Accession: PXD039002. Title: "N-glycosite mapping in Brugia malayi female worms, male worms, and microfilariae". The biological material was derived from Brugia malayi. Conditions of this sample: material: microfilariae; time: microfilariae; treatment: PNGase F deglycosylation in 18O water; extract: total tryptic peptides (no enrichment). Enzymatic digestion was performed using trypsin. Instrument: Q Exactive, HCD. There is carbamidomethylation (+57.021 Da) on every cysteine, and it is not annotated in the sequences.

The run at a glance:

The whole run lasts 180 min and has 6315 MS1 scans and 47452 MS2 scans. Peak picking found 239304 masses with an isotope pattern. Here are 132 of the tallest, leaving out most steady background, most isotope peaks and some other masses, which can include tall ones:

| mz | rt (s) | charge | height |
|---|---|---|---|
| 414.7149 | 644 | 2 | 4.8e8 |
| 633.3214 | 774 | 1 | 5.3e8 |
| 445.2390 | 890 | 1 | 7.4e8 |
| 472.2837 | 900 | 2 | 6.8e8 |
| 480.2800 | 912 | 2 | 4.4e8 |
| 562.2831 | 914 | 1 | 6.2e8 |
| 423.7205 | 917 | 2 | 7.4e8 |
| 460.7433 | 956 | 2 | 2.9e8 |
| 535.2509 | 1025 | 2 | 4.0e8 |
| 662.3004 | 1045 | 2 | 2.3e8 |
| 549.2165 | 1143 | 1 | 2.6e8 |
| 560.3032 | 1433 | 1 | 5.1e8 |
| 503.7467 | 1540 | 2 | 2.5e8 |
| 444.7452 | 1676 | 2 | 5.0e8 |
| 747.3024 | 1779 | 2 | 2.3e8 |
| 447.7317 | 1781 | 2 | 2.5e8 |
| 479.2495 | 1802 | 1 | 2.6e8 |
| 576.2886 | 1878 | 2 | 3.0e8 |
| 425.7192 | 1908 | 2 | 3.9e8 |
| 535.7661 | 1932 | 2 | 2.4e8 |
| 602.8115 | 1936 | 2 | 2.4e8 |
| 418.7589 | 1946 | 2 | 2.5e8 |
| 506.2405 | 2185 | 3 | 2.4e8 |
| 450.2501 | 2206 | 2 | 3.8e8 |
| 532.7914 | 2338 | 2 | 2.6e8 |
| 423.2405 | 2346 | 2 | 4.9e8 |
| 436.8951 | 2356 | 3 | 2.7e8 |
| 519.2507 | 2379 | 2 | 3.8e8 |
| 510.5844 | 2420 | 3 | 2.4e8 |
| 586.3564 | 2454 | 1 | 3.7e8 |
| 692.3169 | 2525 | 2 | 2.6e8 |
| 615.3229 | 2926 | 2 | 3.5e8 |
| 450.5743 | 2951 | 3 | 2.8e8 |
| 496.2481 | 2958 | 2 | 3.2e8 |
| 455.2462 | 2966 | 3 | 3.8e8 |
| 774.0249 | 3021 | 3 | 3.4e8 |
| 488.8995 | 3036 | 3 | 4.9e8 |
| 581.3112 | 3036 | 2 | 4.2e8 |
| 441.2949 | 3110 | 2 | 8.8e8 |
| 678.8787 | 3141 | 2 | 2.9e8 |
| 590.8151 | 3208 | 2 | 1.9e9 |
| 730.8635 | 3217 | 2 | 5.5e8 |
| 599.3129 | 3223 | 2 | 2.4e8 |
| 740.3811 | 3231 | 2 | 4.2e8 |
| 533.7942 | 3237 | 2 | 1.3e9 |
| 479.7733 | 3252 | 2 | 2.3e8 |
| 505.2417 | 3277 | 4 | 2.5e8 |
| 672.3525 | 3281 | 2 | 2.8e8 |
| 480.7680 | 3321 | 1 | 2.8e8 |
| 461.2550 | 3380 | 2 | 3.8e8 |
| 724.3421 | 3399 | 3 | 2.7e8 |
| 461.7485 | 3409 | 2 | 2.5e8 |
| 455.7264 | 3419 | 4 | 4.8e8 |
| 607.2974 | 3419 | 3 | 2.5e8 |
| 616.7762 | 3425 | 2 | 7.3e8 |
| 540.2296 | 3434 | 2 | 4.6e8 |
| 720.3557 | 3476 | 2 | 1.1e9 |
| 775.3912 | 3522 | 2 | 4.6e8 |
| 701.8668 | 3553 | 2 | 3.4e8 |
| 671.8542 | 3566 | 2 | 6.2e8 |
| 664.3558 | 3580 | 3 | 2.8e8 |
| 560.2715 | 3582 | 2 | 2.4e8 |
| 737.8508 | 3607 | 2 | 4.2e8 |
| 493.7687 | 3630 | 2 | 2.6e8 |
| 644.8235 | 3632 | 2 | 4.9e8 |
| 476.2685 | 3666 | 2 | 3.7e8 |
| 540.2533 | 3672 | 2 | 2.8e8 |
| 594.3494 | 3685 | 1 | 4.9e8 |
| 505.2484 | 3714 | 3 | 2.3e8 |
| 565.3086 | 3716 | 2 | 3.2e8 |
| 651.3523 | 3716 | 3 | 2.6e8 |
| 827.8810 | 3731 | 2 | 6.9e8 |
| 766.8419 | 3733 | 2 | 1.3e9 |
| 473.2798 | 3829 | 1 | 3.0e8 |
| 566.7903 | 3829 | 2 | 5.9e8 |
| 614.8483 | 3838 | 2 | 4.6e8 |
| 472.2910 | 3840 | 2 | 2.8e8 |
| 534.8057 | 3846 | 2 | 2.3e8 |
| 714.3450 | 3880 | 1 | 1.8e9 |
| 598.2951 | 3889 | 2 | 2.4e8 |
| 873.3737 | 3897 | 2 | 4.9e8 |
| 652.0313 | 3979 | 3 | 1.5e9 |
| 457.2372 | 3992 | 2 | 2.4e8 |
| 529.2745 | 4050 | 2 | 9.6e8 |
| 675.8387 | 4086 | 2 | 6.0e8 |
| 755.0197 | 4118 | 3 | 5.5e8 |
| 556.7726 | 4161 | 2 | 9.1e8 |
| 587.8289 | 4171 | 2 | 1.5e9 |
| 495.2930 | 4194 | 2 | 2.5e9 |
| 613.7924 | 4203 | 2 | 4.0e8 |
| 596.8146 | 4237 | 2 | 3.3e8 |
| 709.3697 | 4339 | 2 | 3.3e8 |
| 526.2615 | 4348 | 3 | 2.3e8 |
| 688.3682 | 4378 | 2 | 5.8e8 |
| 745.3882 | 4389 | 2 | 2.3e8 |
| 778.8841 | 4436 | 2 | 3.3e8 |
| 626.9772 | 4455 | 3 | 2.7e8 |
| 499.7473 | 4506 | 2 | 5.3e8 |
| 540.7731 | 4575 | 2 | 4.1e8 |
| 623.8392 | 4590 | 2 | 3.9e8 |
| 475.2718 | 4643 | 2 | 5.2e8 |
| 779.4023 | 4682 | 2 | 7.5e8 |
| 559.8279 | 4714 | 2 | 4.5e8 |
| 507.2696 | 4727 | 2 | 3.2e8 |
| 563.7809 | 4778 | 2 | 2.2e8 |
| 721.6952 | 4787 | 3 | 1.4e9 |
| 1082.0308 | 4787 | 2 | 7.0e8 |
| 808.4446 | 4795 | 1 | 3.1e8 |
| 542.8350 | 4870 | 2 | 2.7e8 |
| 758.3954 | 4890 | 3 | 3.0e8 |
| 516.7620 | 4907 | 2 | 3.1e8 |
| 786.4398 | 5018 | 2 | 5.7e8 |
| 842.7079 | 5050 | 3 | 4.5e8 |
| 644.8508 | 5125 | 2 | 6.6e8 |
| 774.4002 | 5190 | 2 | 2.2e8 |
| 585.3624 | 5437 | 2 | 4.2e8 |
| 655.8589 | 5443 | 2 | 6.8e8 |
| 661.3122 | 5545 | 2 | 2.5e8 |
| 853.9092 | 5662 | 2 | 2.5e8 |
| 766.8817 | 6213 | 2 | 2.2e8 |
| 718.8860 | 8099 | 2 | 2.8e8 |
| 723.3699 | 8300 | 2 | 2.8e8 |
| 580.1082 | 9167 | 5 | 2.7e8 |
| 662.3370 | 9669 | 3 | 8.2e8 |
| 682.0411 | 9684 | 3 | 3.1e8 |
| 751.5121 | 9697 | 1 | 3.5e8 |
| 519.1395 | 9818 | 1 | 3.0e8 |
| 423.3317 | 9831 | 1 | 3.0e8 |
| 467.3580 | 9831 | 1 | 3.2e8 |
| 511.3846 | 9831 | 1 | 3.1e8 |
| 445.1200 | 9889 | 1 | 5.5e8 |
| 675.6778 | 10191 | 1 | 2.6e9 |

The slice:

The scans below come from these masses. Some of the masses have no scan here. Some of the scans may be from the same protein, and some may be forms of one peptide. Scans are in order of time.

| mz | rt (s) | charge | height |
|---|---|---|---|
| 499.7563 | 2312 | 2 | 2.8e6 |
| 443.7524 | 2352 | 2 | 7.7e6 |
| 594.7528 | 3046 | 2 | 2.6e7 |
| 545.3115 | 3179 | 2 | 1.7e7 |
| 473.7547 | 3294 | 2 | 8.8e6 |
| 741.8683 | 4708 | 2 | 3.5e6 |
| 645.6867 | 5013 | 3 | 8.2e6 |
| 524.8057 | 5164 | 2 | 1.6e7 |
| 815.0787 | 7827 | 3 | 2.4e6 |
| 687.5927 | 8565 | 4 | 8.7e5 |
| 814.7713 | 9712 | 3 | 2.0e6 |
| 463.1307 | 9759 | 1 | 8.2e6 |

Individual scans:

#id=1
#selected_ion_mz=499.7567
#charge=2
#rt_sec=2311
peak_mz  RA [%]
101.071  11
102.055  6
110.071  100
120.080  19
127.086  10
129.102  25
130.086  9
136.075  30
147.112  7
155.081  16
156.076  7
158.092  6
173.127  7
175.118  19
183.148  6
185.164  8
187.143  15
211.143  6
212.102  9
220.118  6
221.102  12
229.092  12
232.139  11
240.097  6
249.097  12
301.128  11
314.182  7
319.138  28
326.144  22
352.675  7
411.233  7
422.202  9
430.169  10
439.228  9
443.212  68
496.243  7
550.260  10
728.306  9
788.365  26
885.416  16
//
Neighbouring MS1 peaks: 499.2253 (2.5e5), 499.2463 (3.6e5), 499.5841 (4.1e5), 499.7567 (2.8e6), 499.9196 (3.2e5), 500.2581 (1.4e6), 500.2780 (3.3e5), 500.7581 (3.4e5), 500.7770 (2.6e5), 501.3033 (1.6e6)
Fragment annotation:
319.138: y2 +HY
788.365: y7
885.416: y8 +P
443.212: y8²⁺
211.143: b2 +IP
439.228: b5 +GGN
301.128: y2-H2O
430.169: y3-NH3
422.202: b5-NH3
183.148: a2
411.233: a5
127.086: int. PG-CO
155.081: int. PG
212.102: int. PGG
229.092: int. GGN
326.144: int. PGGN
101.071: imm Q
110.071: imm H
136.075: imm Y
Assignment: IPGGNIQHY (98%)
From: Protein argonaute-1 (Bm4213, A0A0K0JDP1)

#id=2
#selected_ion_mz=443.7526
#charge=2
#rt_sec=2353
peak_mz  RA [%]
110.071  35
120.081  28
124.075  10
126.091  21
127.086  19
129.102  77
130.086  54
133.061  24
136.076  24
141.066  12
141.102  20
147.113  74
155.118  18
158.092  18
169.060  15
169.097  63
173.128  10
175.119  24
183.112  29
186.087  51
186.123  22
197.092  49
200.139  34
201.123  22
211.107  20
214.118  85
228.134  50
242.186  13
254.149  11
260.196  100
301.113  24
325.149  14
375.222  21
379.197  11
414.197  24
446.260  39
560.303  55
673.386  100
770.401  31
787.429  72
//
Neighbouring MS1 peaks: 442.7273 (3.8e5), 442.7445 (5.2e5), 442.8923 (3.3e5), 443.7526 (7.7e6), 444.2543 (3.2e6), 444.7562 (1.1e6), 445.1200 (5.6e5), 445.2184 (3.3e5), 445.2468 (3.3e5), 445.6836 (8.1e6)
Fragment annotation:
147.113: y1 +K
260.196: y2 +L
375.222: y3 +D
446.260: y4 +A
560.303: y5 +N
673.386: y6 +L
787.429: y7 +N
214.118: b2 +VN
129.102: y1-H2O
130.086: y1-NH3
242.186: y2-H2O
770.401: y7-NH3
197.092: b2-NH3
186.123: a2
158.092: int. NA-CO
186.087: int. NA
200.139: int. NL-CO
228.134: int. NL
301.113: int. NAD
414.197: int. LNAD
Assignment: VNLNADLK (99%)
From: dihydrolipoyllysine-residue acetyltransferase (bma-dlat-1, A0A0H5SLN9)

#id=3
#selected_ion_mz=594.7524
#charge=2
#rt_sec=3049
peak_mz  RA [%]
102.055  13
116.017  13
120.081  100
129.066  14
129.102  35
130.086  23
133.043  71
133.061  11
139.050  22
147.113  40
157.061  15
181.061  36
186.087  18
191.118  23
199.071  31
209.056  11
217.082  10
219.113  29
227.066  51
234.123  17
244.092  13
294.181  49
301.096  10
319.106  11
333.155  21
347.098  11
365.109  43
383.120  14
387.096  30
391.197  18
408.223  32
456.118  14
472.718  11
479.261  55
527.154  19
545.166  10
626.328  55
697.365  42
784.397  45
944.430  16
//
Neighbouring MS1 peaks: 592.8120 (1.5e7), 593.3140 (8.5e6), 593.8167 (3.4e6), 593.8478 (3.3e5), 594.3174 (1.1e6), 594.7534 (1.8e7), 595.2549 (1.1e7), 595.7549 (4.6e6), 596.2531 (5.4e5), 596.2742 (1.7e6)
Fragment annotation:
147.113: y1 +K
294.181: y2 +F
408.223: y3 +N
479.261: y4 +A
626.328: y5 +F
697.365: y6 +A
784.397: y7 +S
944.430: y8 +C
472.718: y8²⁺
129.102: y1-H2O
130.086: y1-NH3
391.197: y3-NH3
227.066: b2-H2O
387.096: b3-H2O
545.166: b5-H2O
102.055: a1
217.082: a2
186.087: int. AN
191.118: int. AF-CO
219.113: int. AF
301.096: int. CSA-H2O
319.106: int. CSA
333.155: int. FAN
120.081: imm F
133.043: imm C(cam)
Assignment: EDCSAFANFK (99%)
From: dihydrolipoyllysine-residue acetyltransferase (bma-dlat-1, A0A0H5SLN9)

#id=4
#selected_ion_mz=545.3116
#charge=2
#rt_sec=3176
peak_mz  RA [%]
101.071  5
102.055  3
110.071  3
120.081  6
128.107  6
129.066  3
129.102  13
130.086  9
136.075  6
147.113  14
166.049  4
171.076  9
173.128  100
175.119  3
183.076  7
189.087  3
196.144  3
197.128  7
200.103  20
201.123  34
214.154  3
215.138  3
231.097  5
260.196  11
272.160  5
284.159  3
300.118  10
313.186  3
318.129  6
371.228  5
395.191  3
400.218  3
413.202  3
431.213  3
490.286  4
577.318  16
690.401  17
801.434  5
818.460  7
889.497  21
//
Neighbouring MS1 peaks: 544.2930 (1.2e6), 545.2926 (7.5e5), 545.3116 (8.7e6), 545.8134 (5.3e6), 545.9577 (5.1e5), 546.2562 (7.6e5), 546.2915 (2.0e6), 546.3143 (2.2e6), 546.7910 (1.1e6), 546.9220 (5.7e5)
Fragment annotation:
147.113: y1 +K
260.196: y2 +I
490.286: y4 +TE
577.318: y5 +S
690.401: y6 +I
818.460: y7 +Q
889.497: y8 +A
201.123: b2 +SL
272.160: b3 +A
400.218: b4 +Q
129.102: y1-H2O
130.086: y1-NH3
371.228: y3-H2O
801.434: y7-NH3
173.128: a2
171.076: int. ST-H2O
189.087: int. ST
200.103: int. AQ
231.097: int. TE
300.118: int. STE-H2O
313.186: int. LAQ
318.129: int. STE
431.213: int. ISTE
101.071: imm Q
102.055: imm E
Assignment: SLAQISTEIK (99%)
From: dihydrolipoyllysine-residue acetyltransferase (bma-dlat-1, A0A0H5SLN9)

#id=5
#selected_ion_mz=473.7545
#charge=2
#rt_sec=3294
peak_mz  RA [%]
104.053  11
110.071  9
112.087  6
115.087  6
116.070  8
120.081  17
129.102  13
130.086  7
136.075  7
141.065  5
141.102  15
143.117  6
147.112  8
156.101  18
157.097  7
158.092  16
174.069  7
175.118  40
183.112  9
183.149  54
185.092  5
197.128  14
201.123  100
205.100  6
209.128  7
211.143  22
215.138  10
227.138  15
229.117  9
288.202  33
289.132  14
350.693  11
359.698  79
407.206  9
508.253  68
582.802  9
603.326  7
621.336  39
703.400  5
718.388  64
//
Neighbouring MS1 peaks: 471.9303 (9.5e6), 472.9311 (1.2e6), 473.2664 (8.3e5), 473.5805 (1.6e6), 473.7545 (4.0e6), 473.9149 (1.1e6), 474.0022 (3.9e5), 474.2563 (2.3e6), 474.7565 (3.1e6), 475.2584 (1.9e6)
Fragment annotation:
175.118: y1 +R
407.206: y3 +TM
508.253: y4 +T
621.336: y5 +L
718.388: y6 +P
359.698: y6²⁺
229.117: b2 +DI
158.092: y1-NH3
289.132: y2-NH3
603.326: y5-H2O
350.693: y6-H2O²⁺
201.123: a2
183.149: int. IP-CO
197.128: int. LT-H2O
211.143: int. IP
215.138: int. LT
104.053: imm M
112.087: imm R-NH3
Assignment: DIPLTTMR (95%)
From: dihydrolipoyllysine-residue acetyltransferase (bma-dlat-1, A0A0H5SLN9)

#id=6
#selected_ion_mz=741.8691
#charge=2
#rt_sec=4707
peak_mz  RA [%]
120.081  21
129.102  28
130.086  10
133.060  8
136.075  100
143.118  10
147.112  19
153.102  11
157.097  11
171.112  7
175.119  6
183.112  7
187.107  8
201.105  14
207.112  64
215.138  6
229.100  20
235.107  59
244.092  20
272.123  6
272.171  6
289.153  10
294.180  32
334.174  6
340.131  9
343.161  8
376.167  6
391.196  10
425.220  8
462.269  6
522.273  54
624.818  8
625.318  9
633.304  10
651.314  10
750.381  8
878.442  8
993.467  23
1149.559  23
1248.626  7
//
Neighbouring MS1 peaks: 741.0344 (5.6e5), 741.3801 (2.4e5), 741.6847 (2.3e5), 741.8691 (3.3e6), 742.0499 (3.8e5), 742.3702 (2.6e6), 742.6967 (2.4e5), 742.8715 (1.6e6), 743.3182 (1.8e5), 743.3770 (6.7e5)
Fragment annotation:
147.112: y1 +K
294.180: y2 +F
425.220: y3 +M
522.273: y4 +P
651.314: y5 +E
750.381: y6 +V
878.442: y7 +Q
993.467: y8 +D
1149.559: y10 +GV
1248.626: y11 +V
624.818: y11²⁺
235.107: b2 +YA
334.174: b3 +V
391.196: b4 +G
129.102: y1-H2O
130.086: y1-NH3
633.304: y5-H2O
207.112: a2
143.118: int. AV-CO
157.097: int. VG
171.112: int. AV
201.105: int. PM-CO
229.100: int. PM
244.092: int. DQ
272.123: int. GVD
343.161: int. VDQ
376.167: int. PMF
120.081: imm F
136.075: imm Y
625.318: y11²⁺ 13C
Assignment: YAVGVDQVEPMFK (99%)
From: Protein argonaute-1 (Bm4213, A0A0K0JDP1)

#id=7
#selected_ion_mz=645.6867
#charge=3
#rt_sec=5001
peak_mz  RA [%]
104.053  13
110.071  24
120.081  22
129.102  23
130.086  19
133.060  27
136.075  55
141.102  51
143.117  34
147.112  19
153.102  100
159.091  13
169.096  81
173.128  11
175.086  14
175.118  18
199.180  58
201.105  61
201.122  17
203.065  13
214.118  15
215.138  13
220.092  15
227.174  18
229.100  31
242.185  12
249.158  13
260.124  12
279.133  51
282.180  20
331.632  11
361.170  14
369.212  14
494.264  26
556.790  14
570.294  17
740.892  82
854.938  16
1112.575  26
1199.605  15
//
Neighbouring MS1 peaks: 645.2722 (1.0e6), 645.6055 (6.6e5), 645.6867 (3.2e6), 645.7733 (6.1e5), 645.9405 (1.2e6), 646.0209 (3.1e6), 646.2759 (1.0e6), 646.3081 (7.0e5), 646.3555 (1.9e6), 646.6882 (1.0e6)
Fragment annotation:
147.112: y1 +K
1112.575: y10
556.790: y10²⁺
1199.605: y11 +S
740.892: y14²⁺ +PAL
854.938: y16²⁺ +PM
570.294: y16³⁺
227.174: b2 +LI
129.102: y1-H2O
130.086: y1-NH3
199.180: a2
282.180: int. PAL
369.212: int. PALS
104.053: imm M
110.071: imm H
Assignment: LIPMPALSPTMEHGTIVK (90%)
From: dihydrolipoyllysine-residue acetyltransferase (bma-dlat-1, A0A0H5SLN9)

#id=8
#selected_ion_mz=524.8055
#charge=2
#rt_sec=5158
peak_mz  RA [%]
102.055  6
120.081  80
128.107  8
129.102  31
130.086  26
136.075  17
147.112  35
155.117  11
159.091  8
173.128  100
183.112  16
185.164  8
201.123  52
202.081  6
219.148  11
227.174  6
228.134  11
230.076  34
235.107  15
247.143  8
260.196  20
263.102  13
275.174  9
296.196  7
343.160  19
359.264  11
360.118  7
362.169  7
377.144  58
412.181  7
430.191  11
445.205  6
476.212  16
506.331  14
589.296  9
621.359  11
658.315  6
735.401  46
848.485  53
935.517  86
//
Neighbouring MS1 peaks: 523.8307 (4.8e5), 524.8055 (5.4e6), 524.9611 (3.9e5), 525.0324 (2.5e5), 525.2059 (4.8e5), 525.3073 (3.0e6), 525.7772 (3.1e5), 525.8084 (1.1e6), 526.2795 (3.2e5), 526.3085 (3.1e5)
Fragment annotation:
147.112: y1 +K
260.196: y2 +I
359.264: y3 +V
506.331: y4 +F
621.359: y5 +D
735.401: y6 +N
848.485: y7 +I
935.517: y8 +S
201.123: b2 +IS
129.102: y1-H2O
130.086: y1-NH3
183.112: b2-H2O
296.196: b3-H2O
173.128: a2
202.081: int. ND-CO
219.148: int. FV-CO
228.134: int. IN
230.076: int. ND
235.107: int. DF-CO
247.143: int. FV
263.102: int. DF
343.160: int. IND
362.169: int. DFV
377.144: int. NDF
430.191: int. SIND
476.212: int. NDFV
120.081: imm F
Assignment: ISINDFVIK (99%)
From: dihydrolipoyllysine-residue acetyltransferase (bma-dlat-1, A0A0H5SLN9)

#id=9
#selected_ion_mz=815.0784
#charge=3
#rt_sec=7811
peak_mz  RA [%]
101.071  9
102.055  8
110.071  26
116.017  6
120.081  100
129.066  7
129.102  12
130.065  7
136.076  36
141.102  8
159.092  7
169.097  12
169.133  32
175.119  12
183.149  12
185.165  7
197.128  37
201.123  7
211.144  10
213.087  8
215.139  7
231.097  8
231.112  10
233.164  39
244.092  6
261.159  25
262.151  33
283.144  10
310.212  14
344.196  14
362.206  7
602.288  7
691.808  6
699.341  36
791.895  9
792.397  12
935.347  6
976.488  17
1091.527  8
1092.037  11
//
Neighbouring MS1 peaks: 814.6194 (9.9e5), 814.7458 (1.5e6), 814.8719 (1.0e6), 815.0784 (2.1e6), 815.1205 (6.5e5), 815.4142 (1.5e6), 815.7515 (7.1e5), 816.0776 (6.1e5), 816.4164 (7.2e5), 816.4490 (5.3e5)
Fragment annotation:
175.119: y1 +R
262.151: y2 +S
602.288: y6
699.341: y7 +P
691.808: y13²⁺
976.488: y18²⁺
1091.527: y20²⁺ +TE
261.159: b2 +IF
362.206: b3 +T
344.196: b3-H2O
233.164: a2
101.071: int. AG-CO
129.066: int. AG
141.102: int. PA-CO
169.097: int. PA
169.133: int. PV-CO
197.128: int. PV
213.087: int. TE-H2O
215.139: int. IT
231.097: int. TE
244.092: int. AGD
310.212: int. PVI
102.055: imm E
110.071: imm H
120.081: imm F
1092.037: y20²⁺ 13C
Assignment: IFTEPVIFLGCDITHPPAGDSR as its M+1 isotope (90%)
From: Protein argonaute-1 (Bm4213, A0A0K0JDP1)

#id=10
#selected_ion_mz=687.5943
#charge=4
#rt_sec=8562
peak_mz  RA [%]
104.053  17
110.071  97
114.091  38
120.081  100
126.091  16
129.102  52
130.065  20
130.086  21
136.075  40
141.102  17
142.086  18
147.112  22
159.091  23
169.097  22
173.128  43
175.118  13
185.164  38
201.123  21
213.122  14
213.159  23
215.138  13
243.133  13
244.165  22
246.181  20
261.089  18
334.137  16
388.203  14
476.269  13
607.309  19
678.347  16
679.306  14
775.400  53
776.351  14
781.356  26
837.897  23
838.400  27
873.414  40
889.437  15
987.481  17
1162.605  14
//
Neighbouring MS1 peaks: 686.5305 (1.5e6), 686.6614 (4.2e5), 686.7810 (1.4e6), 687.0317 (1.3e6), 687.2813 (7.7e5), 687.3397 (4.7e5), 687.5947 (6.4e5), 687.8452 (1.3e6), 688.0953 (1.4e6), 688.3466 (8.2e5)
Fragment annotation:
147.112: y1 +K
246.181: y2 +V
476.269: y4 +TE
607.309: y5 +M
678.347: y6 +A
775.400: y7 +P
388.203: y7²⁺
889.437: y8 +N
776.351: b7
873.414: b8 +P
679.306: b12²⁺
781.356: b14²⁺ +FG
837.897: b15²⁺ +I
129.102: y1-H2O
130.086: y1-NH3
141.102: int. PA-CO
169.097: int. PA
334.137: int. EFG
104.053: imm M
110.071: imm H
120.081: imm F
838.400: b15²⁺ 13C
Assignment: KAEFNADPFAHEFGIAINPAMTEVK (99%)
From: Protein argonaute-1 (Bm4213, A0A0K0JDP1)

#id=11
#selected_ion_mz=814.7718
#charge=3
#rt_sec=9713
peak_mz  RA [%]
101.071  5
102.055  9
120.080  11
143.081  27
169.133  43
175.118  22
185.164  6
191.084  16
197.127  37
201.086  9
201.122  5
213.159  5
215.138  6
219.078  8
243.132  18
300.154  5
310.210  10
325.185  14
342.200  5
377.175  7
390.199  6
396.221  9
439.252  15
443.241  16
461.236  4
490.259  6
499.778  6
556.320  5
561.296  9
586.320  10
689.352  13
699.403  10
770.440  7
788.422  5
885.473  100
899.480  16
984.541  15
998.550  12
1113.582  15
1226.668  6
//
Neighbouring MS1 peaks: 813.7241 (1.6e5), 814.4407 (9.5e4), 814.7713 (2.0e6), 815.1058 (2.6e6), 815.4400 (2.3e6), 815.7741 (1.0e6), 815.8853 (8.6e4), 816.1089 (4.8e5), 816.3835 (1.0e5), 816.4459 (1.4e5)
Fragment annotation:
175.118: y1 +R
377.175: y3 +SD
490.259: y4 +L
561.296: y5 +A
689.352: y6 +Q
788.422: y7 +V
885.473: y8 +P
443.241: y8²⁺
984.541: y9 +V
1113.582: y10 +E
1226.668: y11 +L
219.078: b2 +SM
191.084: a2
169.133: int. PV-CO
185.164: int. VI-CO
197.127: int. PV
201.086: int. AE
201.122: int. LS
213.159: int. VI
215.138: int. IE-CO
243.132: int. IE
300.154: int. AEV
310.210: int. PVI
325.185: int. PVQ
342.200: int. VIE
390.199: int. IEF
396.221: int. PVQA
439.252: int. PVIE
461.236: int. EFIA
586.320: int. PVIEF
699.403: int. PVIEFI
101.071: imm Q
102.055: imm E
120.080: imm F
Assignment: SMPVIEFIAEVLEVPVQALSDR (99%)
From: Protein argonaute-1 (Bm4213, A0A0K0JDP1)

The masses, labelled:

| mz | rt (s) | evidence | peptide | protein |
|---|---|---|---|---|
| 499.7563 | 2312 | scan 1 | IPGGNIQHY | Protein argonaute-1 (A0A0K0JDP1) |
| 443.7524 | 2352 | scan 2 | VNLNADLK | bma-dlat-1 |
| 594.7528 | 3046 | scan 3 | EDCSAFANFK | bma-dlat-1 |
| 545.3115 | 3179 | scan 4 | SLAQISTEIK | bma-dlat-1 |
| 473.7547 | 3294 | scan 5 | DIPLTTMR | bma-dlat-1 |
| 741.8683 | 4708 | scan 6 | YAVGVDQVEPMFK | Protein argonaute-1 (A0A0K0JDP1) |
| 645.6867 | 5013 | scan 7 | LIPMPALSPTMEHGTIVK | bma-dlat-1 |
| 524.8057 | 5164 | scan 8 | ISINDFVIK | bma-dlat-1 |
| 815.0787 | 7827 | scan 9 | IFTEPVIFLGCDITHPPAGDSR as its M+1 isotope | Protein argonaute-1 (A0A0K0JDP1) |
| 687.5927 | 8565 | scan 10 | KAEFNADPFAHEFGIAINPAMTEVK | Protein argonaute-1 (A0A0K0JDP1) |
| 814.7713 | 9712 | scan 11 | SMPVIEFIAEVLEVPVQALSDR | Protein argonaute-1 (A0A0K0JDP1) |
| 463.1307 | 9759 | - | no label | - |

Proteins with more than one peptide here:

- Scans 1, 6, 9, 10 and 11: 5 peptides of Protein argonaute-1 (Bm4213, A0A0K0JDP1). These scans cover residues 172-180, 363-384, 522-546, 631-643 and 723-744 of its 996 residues.
- Scans 2, 3, 4, 5, 7 and 8: 6 peptides of dihydrolipoyllysine-residue acetyltransferase (bma-dlat-1, A0A0H5SLN9). These scans cover residues 90-107, 168-177, 294-301, 334-341, 347-355 and 408-417 of its 588 residues.